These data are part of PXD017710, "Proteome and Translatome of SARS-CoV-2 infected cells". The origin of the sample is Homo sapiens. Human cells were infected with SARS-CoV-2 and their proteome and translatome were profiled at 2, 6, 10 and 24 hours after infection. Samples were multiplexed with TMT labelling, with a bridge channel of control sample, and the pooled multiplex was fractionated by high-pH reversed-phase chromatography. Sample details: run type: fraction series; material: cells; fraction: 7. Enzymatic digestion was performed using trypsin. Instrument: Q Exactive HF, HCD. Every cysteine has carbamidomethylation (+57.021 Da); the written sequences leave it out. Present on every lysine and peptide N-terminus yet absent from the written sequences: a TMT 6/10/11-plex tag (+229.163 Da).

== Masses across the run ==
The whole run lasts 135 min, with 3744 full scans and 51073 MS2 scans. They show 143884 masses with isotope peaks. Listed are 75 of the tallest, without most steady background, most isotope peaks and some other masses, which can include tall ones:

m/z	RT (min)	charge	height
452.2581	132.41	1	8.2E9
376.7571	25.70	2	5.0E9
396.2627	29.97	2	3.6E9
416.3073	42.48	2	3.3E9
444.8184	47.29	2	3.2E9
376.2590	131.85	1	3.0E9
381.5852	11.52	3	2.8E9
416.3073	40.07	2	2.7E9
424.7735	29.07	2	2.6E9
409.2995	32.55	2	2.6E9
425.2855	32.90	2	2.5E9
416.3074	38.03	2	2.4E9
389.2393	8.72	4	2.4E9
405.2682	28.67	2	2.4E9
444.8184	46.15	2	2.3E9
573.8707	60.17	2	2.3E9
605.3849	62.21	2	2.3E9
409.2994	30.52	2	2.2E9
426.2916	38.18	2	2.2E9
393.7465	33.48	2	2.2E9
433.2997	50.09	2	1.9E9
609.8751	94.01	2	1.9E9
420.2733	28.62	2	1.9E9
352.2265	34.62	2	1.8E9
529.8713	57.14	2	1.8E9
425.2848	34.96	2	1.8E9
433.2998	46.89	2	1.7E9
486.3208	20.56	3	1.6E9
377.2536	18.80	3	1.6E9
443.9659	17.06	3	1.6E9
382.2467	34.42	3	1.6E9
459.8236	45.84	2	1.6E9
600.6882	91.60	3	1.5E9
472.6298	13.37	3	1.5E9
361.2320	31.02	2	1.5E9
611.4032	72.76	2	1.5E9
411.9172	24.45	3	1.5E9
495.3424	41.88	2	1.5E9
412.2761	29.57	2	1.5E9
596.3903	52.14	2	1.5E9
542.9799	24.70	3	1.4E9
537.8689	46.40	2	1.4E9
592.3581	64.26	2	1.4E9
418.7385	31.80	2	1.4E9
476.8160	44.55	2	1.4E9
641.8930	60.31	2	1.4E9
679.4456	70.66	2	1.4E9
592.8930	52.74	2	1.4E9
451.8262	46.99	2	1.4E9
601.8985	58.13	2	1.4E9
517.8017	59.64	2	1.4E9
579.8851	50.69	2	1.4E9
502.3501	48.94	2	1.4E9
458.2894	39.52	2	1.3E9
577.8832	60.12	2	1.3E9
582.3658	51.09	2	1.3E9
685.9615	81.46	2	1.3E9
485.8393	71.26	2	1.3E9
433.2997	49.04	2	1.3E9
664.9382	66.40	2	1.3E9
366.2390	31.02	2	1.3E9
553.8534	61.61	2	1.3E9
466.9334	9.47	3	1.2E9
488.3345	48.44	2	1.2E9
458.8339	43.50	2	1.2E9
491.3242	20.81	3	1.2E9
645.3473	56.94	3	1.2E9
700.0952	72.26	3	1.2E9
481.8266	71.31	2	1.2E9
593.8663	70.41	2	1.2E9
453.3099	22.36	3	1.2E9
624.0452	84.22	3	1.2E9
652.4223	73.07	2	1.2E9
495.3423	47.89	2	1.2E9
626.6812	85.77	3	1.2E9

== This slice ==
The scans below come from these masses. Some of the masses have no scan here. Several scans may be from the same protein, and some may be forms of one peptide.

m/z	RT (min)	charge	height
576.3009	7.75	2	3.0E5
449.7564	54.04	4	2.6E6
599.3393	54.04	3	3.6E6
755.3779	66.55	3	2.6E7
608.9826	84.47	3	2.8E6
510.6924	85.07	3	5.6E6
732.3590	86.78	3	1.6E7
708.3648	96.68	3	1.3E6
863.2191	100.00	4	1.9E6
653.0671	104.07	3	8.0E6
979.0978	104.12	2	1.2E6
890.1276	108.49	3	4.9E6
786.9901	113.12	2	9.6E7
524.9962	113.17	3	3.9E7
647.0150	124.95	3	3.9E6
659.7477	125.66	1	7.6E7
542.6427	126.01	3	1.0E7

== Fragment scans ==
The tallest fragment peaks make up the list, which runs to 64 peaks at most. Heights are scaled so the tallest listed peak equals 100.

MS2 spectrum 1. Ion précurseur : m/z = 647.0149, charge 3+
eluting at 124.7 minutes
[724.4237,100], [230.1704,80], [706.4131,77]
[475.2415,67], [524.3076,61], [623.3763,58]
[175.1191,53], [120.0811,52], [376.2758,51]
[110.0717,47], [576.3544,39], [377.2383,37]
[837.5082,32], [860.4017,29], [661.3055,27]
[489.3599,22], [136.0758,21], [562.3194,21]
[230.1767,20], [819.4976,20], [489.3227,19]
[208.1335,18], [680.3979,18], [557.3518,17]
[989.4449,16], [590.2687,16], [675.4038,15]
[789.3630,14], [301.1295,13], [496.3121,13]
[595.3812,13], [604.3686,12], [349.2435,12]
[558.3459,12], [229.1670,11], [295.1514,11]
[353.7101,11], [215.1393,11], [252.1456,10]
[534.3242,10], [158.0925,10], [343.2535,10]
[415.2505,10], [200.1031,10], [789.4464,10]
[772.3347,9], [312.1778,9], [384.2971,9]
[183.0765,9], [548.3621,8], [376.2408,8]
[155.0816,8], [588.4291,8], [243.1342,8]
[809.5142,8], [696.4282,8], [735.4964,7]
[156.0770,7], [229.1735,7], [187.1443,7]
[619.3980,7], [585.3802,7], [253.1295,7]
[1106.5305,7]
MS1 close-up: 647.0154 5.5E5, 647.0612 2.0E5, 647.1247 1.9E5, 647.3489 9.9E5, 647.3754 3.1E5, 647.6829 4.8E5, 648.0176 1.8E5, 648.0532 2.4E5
Labelled peaks:
175.1191: y1 +R
312.1778: y2 +H
475.2415: y3 +Y
590.2687: y4 +D
661.3055: y5 +A
789.3630: y6 +Q
860.4017: y7 +A
989.4449: y8 +E
377.2383: b1 +F
524.3076: b2 +F
623.3763: b3 +V
724.4237: b4 +T
837.5082: b5 +L
158.0925: y1-NH3
295.1514: y2-NH3
772.3347: y6-NH3
706.4131: b4-H2O
819.4976: b5-H2O
349.2435: a1
496.3121: a2
595.3812: a3
696.4282: a4
809.5142: a5
187.1443: int TL-CO
200.1031: int AQ
215.1393: int TL
243.1342: int LE
301.1295: int YH
110.0717: H immonium
120.0811: F immonium
136.0758: Y immonium
230.1704: tag ion
Interpretation: FFVTLLEAQADYHR, 0.99
From: Rho GTPase-activating protein 17 (ARHGAP17, Q68EM7)

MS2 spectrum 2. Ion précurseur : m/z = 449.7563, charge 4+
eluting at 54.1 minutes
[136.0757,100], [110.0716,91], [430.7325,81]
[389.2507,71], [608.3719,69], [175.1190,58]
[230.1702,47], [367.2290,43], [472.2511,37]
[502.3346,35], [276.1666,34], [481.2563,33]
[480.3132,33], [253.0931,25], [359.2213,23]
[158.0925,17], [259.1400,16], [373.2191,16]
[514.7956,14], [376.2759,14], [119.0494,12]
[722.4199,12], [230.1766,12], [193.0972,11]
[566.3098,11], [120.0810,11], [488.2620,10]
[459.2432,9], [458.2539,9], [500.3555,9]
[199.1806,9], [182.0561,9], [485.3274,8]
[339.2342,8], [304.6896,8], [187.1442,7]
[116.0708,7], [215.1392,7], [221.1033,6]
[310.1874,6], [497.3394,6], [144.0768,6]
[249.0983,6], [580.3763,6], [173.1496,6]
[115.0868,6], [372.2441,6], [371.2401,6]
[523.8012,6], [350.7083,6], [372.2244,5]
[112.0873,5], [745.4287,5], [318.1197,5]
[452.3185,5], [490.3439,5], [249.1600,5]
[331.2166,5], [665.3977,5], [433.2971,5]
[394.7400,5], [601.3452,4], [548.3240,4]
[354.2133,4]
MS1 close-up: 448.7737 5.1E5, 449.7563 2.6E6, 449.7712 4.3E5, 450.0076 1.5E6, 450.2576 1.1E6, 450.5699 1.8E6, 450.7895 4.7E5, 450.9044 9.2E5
Labelled peaks:
175.1190: y1 +R
276.1666: y2 +T
389.2507: y3 +L
502.3346: y4 +L
665.3977: y5 +Y
722.4199: y6 +G
367.2290: b1 +H
480.3132: b2 +I
608.3719: b3 +Q
304.6896: b3^2
745.4287: b4 +H
373.2191: b4^2
430.7325: b5^2 +D
481.2563: b6^2 +T
566.3098: b8^2 +IG
158.0925: y1-NH3
259.1400: y2-NH3
371.2401: y3-H2O
372.2244: y3-NH3
472.2511: b6-H2O^2
339.2342: a1
452.3185: a2
580.3763: a3
187.1442: int TI-CO
215.1392: int TI
253.0931: int HD
110.0716: H immonium
112.0873: R-NH3 immonium
136.0757: Y immonium
230.1702: tag ion
Interpretation: HIQHDTIGYLLTR, 0.99
From: N-alpha-acetyltransferase 25, NatB auxiliary subunit (NAA25, Q14CX7)

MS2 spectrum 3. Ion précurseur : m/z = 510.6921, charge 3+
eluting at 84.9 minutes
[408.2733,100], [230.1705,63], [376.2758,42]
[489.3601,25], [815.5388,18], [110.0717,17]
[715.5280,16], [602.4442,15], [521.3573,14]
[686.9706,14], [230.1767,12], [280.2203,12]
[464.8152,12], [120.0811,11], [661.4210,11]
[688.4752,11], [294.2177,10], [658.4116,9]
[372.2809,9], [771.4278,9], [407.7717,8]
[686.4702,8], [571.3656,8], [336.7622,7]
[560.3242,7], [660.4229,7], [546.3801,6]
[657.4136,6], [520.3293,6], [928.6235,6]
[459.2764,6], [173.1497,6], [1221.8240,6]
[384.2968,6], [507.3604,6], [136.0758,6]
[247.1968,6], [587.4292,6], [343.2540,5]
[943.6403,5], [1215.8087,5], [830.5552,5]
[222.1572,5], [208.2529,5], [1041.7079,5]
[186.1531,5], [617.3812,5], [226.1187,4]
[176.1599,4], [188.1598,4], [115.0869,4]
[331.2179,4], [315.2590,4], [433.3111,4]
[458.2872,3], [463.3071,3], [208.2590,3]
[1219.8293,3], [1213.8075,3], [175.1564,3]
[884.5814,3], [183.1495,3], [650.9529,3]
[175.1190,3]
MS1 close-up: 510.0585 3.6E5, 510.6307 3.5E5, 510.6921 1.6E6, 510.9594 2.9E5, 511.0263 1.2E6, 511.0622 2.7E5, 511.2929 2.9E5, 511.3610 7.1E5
Labelled peaks:
376.2758: y1 +K
489.3601: y2 +L
602.4442: y3 +L
715.5280: y4 +I
830.5552: y5 +D
943.6403: y6 +I
587.4292: b1 +K
294.2177: b1^2
815.5388: b3 +ID
408.2733: b3^2
928.6235: b4 +I
464.8152: b4^2
1041.7079: b5 +L
521.3573: b5^2
230.1705: tag ion
Interpretation: KIDILLK, 0.99
From: Ubiquitin-like protein ATG12 (ATG12, O94817)

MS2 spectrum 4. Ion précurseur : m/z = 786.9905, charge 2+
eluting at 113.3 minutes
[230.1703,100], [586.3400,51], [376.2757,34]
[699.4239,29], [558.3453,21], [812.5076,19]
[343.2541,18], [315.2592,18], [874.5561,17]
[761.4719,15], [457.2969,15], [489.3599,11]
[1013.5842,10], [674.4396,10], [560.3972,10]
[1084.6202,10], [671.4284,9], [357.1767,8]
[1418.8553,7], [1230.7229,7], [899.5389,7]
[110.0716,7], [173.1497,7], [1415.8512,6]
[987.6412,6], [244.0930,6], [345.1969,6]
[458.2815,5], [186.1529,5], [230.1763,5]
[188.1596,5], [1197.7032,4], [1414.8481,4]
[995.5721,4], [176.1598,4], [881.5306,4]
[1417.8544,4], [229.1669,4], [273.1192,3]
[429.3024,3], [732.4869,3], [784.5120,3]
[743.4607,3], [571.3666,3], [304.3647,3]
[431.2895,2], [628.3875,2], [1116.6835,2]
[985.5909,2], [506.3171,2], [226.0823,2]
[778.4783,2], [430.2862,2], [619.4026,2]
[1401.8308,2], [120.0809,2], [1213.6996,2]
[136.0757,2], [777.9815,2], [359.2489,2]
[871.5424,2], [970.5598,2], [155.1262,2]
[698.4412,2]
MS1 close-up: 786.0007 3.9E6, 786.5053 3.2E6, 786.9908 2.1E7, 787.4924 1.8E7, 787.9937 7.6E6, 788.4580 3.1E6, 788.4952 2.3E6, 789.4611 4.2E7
Labelled peaks:
376.2757: y1 +K
489.3599: y2 +L
560.3972: y3 +A
674.4396: y4 +N
761.4719: y5 +S
874.5561: y6 +L
987.6412: y7 +I
1116.6835: y8 +E
1230.7229: y9 +N
343.2541: b1 +I
457.2969: b2 +N
586.3400: b3 +E
699.4239: b4 +I
812.5076: b5 +L
899.5389: b6 +S
1013.5842: b7 +N
1084.6202: b8 +A
1197.7032: b9 +L
359.2489: y1-NH3
743.4607: y5-H2O
1213.6996: y9-NH3
881.5306: b6-H2O
995.5721: b7-H2O
315.2592: a1
429.3024: a2
558.3453: a3
671.4284: a4
784.5120: a5
871.5424: a6
985.5909: a7
777.9815: precursor-H2O^2
778.4783: precursor-NH3^2
226.0823: int NE-H2O
244.0930: int NE
273.1192: int SNA
357.1767: int NEI
230.1703: tag ion
Interpretation: INEILSNALK, 0.99
From: Heterogeneous nuclear ribonucleoprotein M (HNRNPM, P52272)

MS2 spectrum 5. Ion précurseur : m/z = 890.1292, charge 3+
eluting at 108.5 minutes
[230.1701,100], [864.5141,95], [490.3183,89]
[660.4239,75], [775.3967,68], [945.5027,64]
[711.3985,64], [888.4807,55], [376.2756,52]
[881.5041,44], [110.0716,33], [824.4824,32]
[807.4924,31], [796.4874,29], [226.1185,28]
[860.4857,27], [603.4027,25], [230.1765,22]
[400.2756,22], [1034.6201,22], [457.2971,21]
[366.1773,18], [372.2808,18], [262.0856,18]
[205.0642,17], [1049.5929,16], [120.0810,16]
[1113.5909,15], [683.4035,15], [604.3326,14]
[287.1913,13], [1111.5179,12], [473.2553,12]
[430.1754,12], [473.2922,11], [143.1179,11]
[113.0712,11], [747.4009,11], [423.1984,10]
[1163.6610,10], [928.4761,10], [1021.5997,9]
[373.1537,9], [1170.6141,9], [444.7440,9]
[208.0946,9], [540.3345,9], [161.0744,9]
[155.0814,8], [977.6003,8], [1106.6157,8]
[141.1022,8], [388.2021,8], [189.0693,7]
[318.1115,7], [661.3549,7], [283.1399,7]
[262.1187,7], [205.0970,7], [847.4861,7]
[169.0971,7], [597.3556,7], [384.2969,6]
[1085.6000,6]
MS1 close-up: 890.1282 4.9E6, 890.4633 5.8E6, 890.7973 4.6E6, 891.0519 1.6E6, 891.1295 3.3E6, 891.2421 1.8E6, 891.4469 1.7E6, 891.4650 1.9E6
Labelled peaks:
376.2756: y1 +K
490.3183: y2 +N
603.4027: y3 +I
660.4239: y4 +G
807.4924: y5 +F
864.5141: y6 +G
977.6003: y7 +I
1034.6201: y8 +G
1163.6610: y9 +E
287.1913: b1 +G
400.2756: b2 +I
457.2971: b3 +G
604.3326: b4 +M[Oxidation]
661.3549: b5 +G
775.3967: b6 +N
888.4807: b7 +I
945.5027: b8 +G
1113.5909: b10 +PA
1170.6141: b11 +G
473.2922: y2-NH3
847.4861: y6-NH3
540.3345: b4-CH4SO
597.3556: b5-CH4SO
711.3985: b6-CH4SO
824.4824: b7-CH4SO
881.5041: b8-CH4SO
928.4761: b8-NH3
1049.5929: b10-CH4SO
1106.6157: b11-CH4SO
372.2808: a2
747.4009: a6
860.4857: a7
1085.6000: a10
141.1022: int PA-CO
155.0814: int GP
161.0744: int GM-CO
169.0971: int PA
189.0693: int GM
205.0642: int GM[Oxidation]
205.0970: int GF
226.1185: int GPA
262.0856: int GM[Oxidation]G
262.1187: int GFG
283.1399: int GPAG
318.1115: int GME
373.1537: int PAGM[Oxidation]
430.1754: int PAGM[Oxidation]G
120.0810: F immonium
230.1701: tag ion
Interpretation: GIGM[Oxidation]GNIGPAGM[Oxidation]GMEGIGFGINK, 0.50; GIGM[Oxidation]GNIGPAGMGM[Oxidation]EGIGFGINK, 0.50
From: Heterogeneous nuclear ribonucleoprotein M (HNRNPM, P52272)

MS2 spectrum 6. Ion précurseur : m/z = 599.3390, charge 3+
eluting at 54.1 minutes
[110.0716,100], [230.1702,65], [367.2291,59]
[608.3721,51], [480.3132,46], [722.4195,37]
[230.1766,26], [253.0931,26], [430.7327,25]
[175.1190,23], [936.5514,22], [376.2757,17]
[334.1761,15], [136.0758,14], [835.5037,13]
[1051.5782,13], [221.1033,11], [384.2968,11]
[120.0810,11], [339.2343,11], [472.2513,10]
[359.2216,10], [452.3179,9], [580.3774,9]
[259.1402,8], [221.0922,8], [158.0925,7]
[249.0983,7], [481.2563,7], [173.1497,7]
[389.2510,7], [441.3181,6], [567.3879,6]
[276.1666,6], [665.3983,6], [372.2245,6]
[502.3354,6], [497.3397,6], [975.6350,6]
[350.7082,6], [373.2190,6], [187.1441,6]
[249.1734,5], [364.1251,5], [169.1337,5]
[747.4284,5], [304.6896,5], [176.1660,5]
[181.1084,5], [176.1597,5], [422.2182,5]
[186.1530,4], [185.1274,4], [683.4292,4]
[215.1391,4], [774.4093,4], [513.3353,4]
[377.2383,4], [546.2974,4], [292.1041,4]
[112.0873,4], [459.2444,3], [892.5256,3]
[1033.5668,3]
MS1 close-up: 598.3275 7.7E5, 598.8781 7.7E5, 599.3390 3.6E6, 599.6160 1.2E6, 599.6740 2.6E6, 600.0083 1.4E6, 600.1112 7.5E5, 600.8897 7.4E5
Same neutral mass as scan 2, at another charge and at about the same time. Recurring here: that scan's b5^2, b6^2, y1, y2, y3, y4, y5 and y6.
Labelled peaks:
175.1190: y1 +R
276.1666: y2 +T
389.2510: y3 +L
502.3354: y4 +L
665.3983: y5 +Y
722.4195: y6 +G
835.5037: y7 +I
936.5514: y8 +T
1051.5782: y9 +D
367.2291: b1 +H
480.3132: b2 +I
608.3721: b3 +Q
304.6896: b3^2
373.2190: b4^2 +H
430.7327: b5^2 +D
481.2563: b6^2 +T
158.0925: y1-NH3
259.1402: y2-NH3
372.2245: y3-NH3
1033.5668: y9-H2O
422.2182: b5-NH3^2
472.2513: b6-H2O^2
339.2343: a1
452.3179: a2
580.3774: a3
187.1441: int TI-CO
215.1391: int TI
221.0922: int GY
253.0931: int HD
334.1761: int IGY
110.0716: H immonium
112.0873: R-NH3 immonium
136.0758: Y immonium
230.1702: tag ion
Interpretation: HIQHDTIGYLLTR, 0.99
From: N-alpha-acetyltransferase 25, NatB auxiliary subunit (NAA25, Q14CX7)

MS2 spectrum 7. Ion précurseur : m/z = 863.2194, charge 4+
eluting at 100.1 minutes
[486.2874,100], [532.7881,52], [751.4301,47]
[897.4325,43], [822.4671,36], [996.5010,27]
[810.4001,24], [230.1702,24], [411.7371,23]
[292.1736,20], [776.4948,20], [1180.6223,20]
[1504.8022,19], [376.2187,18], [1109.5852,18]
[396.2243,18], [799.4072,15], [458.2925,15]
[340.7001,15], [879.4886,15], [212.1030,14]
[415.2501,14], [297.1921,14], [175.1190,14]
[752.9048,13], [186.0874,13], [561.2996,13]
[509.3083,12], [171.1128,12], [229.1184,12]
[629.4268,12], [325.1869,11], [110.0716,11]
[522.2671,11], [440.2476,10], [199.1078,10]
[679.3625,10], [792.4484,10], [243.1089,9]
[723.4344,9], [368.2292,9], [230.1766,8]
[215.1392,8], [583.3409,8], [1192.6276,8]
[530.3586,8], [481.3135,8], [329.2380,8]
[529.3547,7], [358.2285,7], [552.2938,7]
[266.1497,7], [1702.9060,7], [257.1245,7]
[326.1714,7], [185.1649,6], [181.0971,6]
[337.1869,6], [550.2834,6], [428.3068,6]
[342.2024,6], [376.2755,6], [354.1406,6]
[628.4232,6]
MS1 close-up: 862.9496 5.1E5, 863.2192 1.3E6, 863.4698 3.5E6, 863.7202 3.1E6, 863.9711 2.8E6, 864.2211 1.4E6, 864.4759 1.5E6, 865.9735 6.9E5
Labelled peaks:
175.1190: y1 +R
550.2834: y4 +HTH
810.4001: y6 +PY
897.4325: y7 +S
996.5010: y8 +V
1109.5852: y9 +L
1180.6223: y10 +A
1504.8022: y14
752.9048: y14^2
1702.9060: y16 +PT
358.2285: b1 +Q
415.2501: b2 +G
486.2874: b3 +A
583.3409: b4 +P
751.4301: b6 +PA
822.4671: b7 +A
879.4886: b8 +G
1192.6276: b12
458.2925: a3
723.4344: a6
171.1128: int GL
181.0971: int TP-H2O
186.0874: int GQ
199.1078: int TP
212.1030: int PGG
215.1392: int LT
229.1184: int VE
243.1089: int GQG
257.1245: int AGQ
266.1497: int APP
325.1869: int PGGL
337.1869: int APPA
342.2024: int LVE
396.2243: int PGGLA
509.3083: int PGGLAL
522.2671: int PPAAGQ
110.0716: H immonium
230.1702: tag ion
Interpretation: QGAPPAAGQGGALVELTPTPGGLALVSPYHTHR, 0.99
From: Uncharacterized protein C1orf50 (C1orf50, Q9BV19)

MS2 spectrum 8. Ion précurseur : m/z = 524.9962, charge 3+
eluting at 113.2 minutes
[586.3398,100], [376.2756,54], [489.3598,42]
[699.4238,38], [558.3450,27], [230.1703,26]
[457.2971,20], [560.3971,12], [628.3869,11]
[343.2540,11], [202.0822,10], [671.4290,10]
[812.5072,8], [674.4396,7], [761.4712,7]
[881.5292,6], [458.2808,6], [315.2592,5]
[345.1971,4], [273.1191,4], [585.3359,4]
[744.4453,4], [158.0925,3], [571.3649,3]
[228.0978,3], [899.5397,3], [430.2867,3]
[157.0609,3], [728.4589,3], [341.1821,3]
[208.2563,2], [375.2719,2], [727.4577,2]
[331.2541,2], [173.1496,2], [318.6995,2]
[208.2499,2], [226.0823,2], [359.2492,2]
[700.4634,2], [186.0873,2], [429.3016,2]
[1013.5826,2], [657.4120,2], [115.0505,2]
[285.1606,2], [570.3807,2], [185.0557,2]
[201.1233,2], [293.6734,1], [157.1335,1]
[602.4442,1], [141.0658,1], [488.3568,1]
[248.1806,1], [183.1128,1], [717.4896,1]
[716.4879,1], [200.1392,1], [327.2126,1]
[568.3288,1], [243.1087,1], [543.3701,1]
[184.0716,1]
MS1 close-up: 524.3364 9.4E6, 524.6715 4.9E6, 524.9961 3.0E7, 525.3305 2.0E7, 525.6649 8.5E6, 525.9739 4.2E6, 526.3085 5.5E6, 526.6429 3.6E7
Same neutral mass as scan 4, in a different charge state and at about the same time. The peaks in common include that scan's b5, b6, b7, y1, y2, y3, y4 and y5.
Labelled peaks:
376.2756: y1 +K
489.3598: y2 +L
560.3971: y3 +A
674.4396: y4 +N
761.4712: y5 +S
343.2540: b1 +I
457.2971: b2 +N
586.3398: b3 +E
699.4238: b4 +I
812.5072: b5 +L
899.5397: b6 +S
1013.5826: b7 +N
359.2492: y1-NH3
543.3701: y3-NH3
657.4120: y4-NH3
744.4453: y5-NH3
568.3288: b3-H2O
881.5292: b6-H2O
315.2592: a1
429.3016: a2
558.3450: a3
671.4290: a4
158.0925: int NA-CO
183.1128: int LS-H2O
184.0716: int SN-H2O
186.0873: int NA
201.1233: int LS
202.0822: int SN
273.1191: int SNA
230.1703: tag ion
Interpretation: INEILSNALK, 0.99
From: Heterogeneous nuclear ribonucleoprotein M (HNRNPM, P52272)

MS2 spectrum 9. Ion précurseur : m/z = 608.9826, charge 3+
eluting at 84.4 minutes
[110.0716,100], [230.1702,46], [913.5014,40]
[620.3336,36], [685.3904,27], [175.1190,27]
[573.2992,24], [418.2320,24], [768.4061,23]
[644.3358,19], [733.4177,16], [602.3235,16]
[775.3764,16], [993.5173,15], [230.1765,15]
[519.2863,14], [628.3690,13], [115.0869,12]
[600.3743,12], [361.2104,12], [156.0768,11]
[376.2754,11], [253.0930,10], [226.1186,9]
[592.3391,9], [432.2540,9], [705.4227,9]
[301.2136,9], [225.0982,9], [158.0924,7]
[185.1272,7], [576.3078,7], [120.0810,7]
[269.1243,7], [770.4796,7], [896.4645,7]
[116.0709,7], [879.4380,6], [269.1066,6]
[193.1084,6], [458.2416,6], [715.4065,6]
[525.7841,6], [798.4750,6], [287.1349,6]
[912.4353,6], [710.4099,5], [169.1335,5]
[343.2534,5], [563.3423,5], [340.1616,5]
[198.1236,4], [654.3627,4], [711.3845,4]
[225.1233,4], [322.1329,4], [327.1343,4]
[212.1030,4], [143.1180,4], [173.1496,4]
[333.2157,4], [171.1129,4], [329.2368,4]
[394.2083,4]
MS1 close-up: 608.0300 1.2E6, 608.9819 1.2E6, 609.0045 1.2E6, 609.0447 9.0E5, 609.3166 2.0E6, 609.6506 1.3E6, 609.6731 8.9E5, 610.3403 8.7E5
Labelled peaks:
175.1190: y1 +R
573.2992: y5
644.3358: y6 +A
775.3764: y7 +M
912.4353: y8 +H
361.2104: b1 +M
418.2320: b2 +G
628.3690: b4 +PL
685.3904: b5 +G
798.4750: b6 +L
913.5014: b7 +D
525.7841: b8^2 +H
158.0924: y1-NH3
287.1349: y2-NH3
333.2157: a1
600.3743: a4
770.4796: a6
143.1180: int LG-CO
171.1129: int LG
225.0982: int DH-CO
253.0930: int DH
269.1066: int HM
110.0716: H immonium
230.1702: tag ion
Interpretation: MGPLGLDHMAS[Dehydrated]SIER, 0.45; MGPLGLDHMASS[Dehydrated]IER, 0.45
From: Heterogeneous nuclear ribonucleoprotein M (HNRNPM, P52272)

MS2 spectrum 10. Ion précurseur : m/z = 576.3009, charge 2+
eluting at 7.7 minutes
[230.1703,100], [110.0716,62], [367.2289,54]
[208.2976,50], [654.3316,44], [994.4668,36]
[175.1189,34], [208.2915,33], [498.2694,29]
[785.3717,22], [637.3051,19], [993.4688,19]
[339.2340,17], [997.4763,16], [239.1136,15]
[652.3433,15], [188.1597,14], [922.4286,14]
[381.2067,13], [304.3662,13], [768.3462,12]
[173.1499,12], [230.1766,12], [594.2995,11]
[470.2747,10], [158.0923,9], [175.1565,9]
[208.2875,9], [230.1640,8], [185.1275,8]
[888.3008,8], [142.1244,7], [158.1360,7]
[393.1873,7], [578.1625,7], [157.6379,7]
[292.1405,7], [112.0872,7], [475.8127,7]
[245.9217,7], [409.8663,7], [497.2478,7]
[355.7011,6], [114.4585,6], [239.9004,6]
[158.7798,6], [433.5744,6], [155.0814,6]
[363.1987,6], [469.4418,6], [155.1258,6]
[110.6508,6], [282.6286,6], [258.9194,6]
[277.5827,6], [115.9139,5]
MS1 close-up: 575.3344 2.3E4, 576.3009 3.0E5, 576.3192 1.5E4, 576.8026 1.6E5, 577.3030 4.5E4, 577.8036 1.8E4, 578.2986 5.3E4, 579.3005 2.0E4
Labelled peaks:
175.1189: y1 +R
363.1987: y3 +TS
654.3316: y6 +PGH
785.3717: y7 +M
393.1873: y7^2
367.2289: b1 +H
498.2694: b2 +M
652.3433: b4 +PG
158.0923: y1-NH3
637.3051: y6-NH3
768.3462: y7-NH3
339.2340: a1
470.2747: a2
292.1405: int PGH
110.0716: H immonium
112.0872: R-NH3 immonium
230.1703: tag ion
Interpretation: HMPGHTSR, 0.95
From: General transcription factor IIH subunit 2-like protein (GTF2H2C, Q6P1K8) (or a close relative)

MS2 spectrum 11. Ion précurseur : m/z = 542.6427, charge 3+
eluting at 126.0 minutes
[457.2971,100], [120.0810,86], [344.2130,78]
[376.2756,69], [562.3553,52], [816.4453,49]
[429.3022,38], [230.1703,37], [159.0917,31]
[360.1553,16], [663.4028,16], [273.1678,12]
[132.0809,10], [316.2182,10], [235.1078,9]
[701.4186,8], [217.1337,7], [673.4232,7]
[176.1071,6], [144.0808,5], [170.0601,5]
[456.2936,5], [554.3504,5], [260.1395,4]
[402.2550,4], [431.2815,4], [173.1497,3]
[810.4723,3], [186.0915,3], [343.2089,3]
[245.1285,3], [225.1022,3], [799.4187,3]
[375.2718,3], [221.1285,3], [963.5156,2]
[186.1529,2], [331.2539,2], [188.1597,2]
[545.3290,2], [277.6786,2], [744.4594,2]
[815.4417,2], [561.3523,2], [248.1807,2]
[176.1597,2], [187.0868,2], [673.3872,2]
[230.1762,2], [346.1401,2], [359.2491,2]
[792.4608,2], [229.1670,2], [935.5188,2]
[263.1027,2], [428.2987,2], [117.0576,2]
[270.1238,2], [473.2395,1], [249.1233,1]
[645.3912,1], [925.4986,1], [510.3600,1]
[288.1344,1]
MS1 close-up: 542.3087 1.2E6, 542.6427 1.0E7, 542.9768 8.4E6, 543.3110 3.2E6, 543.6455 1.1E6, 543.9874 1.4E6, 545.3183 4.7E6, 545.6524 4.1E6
Labelled peaks:
376.2756: y1 +K
562.3553: y2 +W
663.4028: y3 +T
810.4723: y4 +F
925.4986: y5 +D
344.2130: b1 +N
457.2971: b2 +L
554.3504: b3 +P
701.4186: b4 +F
816.4453: b5 +D
963.5156: b6 +F
359.2491: y1-NH3
545.3290: y2-NH3
273.1678: y2-NH3^2
645.3912: y3-H2O
792.4608: y4-H2O
799.4187: b5-NH3
316.2182: a1
429.3022: a2
673.4232: a4
935.5188: a6
217.1337: int PF-CO
221.1285: int FT-CO
235.1078: int FD-CO
245.1285: int PF
249.1233: int FT
260.1395: int TW-CO
263.1027: int FD
270.1238: int TW-H2O
288.1344: int TW
360.1553: int PFD
473.2395: int LPFD
120.0810: F immonium
159.0917: W immonium
230.1703: tag ion
Interpretation: NLPFDFTWK, 0.99
From: Heterogeneous nuclear ribonucleoprotein M (HNRNPM, P52272)

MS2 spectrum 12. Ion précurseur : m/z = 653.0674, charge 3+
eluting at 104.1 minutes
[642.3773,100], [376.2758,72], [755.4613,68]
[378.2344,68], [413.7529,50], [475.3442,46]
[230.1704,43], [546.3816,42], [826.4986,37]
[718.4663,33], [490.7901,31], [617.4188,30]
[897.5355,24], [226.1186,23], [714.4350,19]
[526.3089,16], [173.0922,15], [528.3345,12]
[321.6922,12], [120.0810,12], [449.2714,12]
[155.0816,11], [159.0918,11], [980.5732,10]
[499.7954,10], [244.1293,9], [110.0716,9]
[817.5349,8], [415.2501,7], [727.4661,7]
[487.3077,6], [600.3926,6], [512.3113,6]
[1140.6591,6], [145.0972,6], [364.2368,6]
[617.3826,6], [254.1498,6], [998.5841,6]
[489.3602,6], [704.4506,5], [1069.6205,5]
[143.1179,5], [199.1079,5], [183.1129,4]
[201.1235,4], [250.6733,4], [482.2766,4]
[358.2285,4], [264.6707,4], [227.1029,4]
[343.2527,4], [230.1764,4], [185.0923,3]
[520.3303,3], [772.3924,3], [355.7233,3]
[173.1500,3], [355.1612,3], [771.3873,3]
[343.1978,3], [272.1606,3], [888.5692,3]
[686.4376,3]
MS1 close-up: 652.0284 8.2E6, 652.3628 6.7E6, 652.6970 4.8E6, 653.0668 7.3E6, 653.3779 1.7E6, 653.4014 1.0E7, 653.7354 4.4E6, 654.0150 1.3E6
Labelled peaks:
376.2758: y1 +K
475.3442: y2 +V
546.3816: y3 +A
617.4188: y4 +A
718.4663: y5 +T
817.5349: y6 +V
888.5692: y7 +A
358.2285: b1 +Q
415.2501: b2 +G
528.3345: b3 +L
642.3773: b4 +N
755.4613: b5 +L
826.4986: b6 +A
897.5355: b7 +A
998.5841: b8 +T
1069.6205: b9 +A
1140.6591: b10 +A
600.3926: y4-NH3
980.5732: b8-H2O
727.4661: a5
145.0972: int AT-CO
155.0816: int AT-H2O
173.0922: int AT
183.1129: int VT-H2O
201.1235: int VT
226.1186: int AAT-H2O
244.1293: int AAT
254.1498: int AVT-H2O
272.1606: int AVT
343.1978: int TAAV
230.1704: tag ion
Interpretation: QGLNLAATAAVTAAVK, 0.99
From: Receptor expression-enhancing protein 3 (REEP3, Q6NUK4)

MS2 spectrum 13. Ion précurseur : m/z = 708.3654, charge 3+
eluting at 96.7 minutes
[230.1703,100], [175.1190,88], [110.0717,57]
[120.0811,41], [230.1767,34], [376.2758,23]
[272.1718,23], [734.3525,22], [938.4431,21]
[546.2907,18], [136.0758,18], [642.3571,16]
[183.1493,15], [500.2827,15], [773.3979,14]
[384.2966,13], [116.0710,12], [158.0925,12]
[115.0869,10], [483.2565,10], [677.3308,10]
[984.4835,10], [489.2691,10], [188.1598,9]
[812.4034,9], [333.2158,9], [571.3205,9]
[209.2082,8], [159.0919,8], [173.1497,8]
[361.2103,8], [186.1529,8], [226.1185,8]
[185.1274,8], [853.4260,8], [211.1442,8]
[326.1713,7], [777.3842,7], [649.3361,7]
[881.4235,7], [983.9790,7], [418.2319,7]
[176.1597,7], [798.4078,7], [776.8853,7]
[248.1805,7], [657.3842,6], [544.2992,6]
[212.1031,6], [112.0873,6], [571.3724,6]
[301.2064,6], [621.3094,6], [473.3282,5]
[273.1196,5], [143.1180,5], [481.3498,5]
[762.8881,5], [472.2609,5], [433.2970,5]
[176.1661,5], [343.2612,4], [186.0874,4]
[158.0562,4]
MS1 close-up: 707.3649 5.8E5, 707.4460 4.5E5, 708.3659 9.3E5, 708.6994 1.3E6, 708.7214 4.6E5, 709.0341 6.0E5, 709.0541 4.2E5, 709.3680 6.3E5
Labelled peaks:
175.1190: y1 +R
500.2827: y4 +PID
571.3205: y5 +A
642.3571: y6 +A
773.3979: y7 +M
472.2609: y8^2 +R[Methyl]
853.4260: y16^2
361.2103: b1 +M
418.2319: b2 +G
489.2691: b3 +A
546.2907: b4 +G
677.3308: b5 +M
734.3525: b6 +G
881.4235: b7 +F
938.4431: b8 +G
776.8853: b13^2
812.4034: b14^2 +A
158.0925: y1-NH3
273.1196: y2-NH3
483.2565: y4-NH3
333.2158: a1
649.3361: a5
183.1493: int PI-CO
186.0874: int GAG
211.1442: int PI
326.1713: int PID
112.0873: R-NH3 immonium
120.0811: F immonium
230.1703: tag ion
777.3842: b13^2 isotope
Interpretation: MGAGMGFGLER[Methyl]MAAPIDR, 0.85
From: Heterogeneous nuclear ribonucleoprotein M (HNRNPM, P52272)

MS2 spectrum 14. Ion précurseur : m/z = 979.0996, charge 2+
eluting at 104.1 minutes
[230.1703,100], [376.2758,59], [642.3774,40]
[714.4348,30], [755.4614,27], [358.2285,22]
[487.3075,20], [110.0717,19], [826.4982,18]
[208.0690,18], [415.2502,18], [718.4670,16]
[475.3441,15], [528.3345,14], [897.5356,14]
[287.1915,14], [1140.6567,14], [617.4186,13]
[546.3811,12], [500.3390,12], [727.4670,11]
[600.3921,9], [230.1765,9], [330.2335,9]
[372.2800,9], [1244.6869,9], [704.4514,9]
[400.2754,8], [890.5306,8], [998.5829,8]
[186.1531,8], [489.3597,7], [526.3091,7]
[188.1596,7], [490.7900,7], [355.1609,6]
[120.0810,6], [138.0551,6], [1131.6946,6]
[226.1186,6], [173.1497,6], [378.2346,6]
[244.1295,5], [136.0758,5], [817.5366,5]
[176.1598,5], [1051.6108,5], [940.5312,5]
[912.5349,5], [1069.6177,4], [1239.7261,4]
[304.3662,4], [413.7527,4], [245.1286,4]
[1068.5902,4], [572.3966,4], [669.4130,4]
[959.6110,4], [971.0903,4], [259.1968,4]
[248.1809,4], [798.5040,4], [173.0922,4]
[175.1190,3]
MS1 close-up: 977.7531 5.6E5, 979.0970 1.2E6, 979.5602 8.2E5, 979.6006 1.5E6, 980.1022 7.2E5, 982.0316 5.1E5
The same neutral mass as scan 12, at another charge and at about the same time. The peaks in common include scan 12's b9, b10, y1, y2, y3, y4, y5 and y6.
Labelled peaks:
376.2758: y1 +K
475.3441: y2 +V
546.3811: y3 +A
617.4186: y4 +A
718.4670: y5 +T
817.5366: y6 +V
959.6110: y8 +AA
1131.6946: y10 +AT
358.2285: b1 +Q
415.2502: b2 +G
528.3345: b3 +L
642.3774: b4 +N
755.4614: b5 +L
826.4982: b6 +A
897.5356: b7 +A
998.5829: b8 +T
1069.6177: b9 +A
1140.6567: b10 +A
1239.7261: b11 +V
600.3921: y4-NH3
1051.6108: b9-H2O
330.2335: a1
500.3390: a3
727.4670: a5
798.5040: a6
173.0922: int AT
226.1186: int AAT-H2O
244.1295: int AAT
230.1703: tag ion
Interpretation: QGLNLAATAAVTAAVK, 0.99
From: Receptor expression-enhancing protein 3 (REEP3, Q6NUK4)

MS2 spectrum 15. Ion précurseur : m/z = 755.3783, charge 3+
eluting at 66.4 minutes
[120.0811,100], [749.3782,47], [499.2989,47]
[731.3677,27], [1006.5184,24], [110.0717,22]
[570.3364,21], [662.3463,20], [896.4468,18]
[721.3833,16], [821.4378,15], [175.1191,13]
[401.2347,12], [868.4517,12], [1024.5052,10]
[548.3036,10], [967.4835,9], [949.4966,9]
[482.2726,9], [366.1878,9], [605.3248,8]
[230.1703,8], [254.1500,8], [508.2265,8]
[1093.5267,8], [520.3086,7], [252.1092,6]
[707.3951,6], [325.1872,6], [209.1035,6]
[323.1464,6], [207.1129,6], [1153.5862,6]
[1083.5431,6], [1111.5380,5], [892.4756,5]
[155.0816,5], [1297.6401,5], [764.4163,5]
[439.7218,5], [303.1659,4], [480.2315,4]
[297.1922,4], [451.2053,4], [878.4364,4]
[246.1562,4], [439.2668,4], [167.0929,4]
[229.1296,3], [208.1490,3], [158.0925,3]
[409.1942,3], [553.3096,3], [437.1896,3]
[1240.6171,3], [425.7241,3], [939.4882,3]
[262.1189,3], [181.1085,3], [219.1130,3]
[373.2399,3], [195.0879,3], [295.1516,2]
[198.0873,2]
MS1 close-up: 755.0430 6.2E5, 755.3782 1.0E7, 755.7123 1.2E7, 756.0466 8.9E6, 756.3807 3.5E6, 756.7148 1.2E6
Labelled peaks:
175.1191: y1 +R
246.1562: y2 +A
499.2989: y5 +PGV
570.3364: y6 +A
707.3951: y7 +H
764.4163: y8 +G
821.4378: y9 +G
892.4756: y10 +A
949.4966: y11 +G
1006.5184: y12 +G
1153.5862: y13 +F
1240.6171: y14 +S
1297.6401: y15 +G
401.2347: b2 +GN
548.3036: b3 +F
605.3248: b4 +G
662.3463: b5 +G
749.3782: b6 +S
896.4468: b7 +F
967.4835: b8 +A
1024.5052: b9 +G
1111.5380: b10 +S
158.0925: y1-NH3
229.1296: y2-NH3
482.2726: y5-NH3
553.3096: y6-NH3
731.3677: b6-H2O
878.4364: b7-H2O
1093.5267: b10-H2O
373.2399: a2
520.3086: a3
721.3833: a6
868.4517: a7
939.4882: a8
1083.5431: a10
155.0816: int PG
167.0929: int GH-CO
181.1085: int HA-CO
195.0879: int GH
209.1035: int HA
219.1130: int FA
252.1092: int GGH
254.1500: int PGV
262.1189: int NF
323.1464: int AGGH
325.1872: int APGV
110.0717: H immonium
120.0811: F immonium
230.1703: tag ion
Interpretation: GNFGGSFAGSFGGAGGHAPGVAR, 0.99
From: Heterogeneous nuclear ribonucleoprotein M (HNRNPM, P52272)

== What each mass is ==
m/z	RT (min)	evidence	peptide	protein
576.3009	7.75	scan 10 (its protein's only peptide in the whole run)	HMPGHTSR	GTF2H2C (or a close relative) (rests on one peptide)
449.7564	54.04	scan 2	HIQHDTIGYLLTR	NAA25
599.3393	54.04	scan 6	HIQHDTIGYLLTR	NAA25
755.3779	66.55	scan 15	GNFGGSFAGSFGGAGGHAPGVAR	HNRNPM
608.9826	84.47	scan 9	MGPLGLDHMAS[Dehydrated]SIER (site uncertain)	HNRNPM
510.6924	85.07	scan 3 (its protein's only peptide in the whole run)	KIDILLK	ATG12 (rests on one peptide)
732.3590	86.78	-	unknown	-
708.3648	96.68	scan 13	MGAGMGFGLER[Methyl]MAAPIDR	HNRNPM
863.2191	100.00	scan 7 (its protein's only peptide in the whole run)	QGAPPAAGQGGALVELTPTPGGLALVSPYHTHR	C1orf50 (rests on one peptide)
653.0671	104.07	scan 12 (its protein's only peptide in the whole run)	QGLNLAATAAVTAAVK	REEP3 (rests on one peptide)
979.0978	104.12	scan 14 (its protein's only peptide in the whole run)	QGLNLAATAAVTAAVK	REEP3 (rests on one peptide)
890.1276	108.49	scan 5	GIGM[Oxidation]GNIGPAGM[Oxidation]GMEGIGFGINK (site uncertain)	HNRNPM
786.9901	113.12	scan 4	INEILSNALK	HNRNPM
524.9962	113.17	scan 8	INEILSNALK	HNRNPM
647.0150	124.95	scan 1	FFVTLLEAQADYHR	ARHGAP17
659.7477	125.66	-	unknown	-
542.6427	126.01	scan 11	NLPFDFTWK	HNRNPM

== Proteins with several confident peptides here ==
- Scans 4, 5, 8, 9, 11, 13 and 15: 6 peptides of Heterogeneous nuclear ribonucleoprotein M (HNRNPM, P52272). These scans cover residues 323-345, 372-381, 457-471, 486-503, 628-650 and 659-667 of its 730 residues.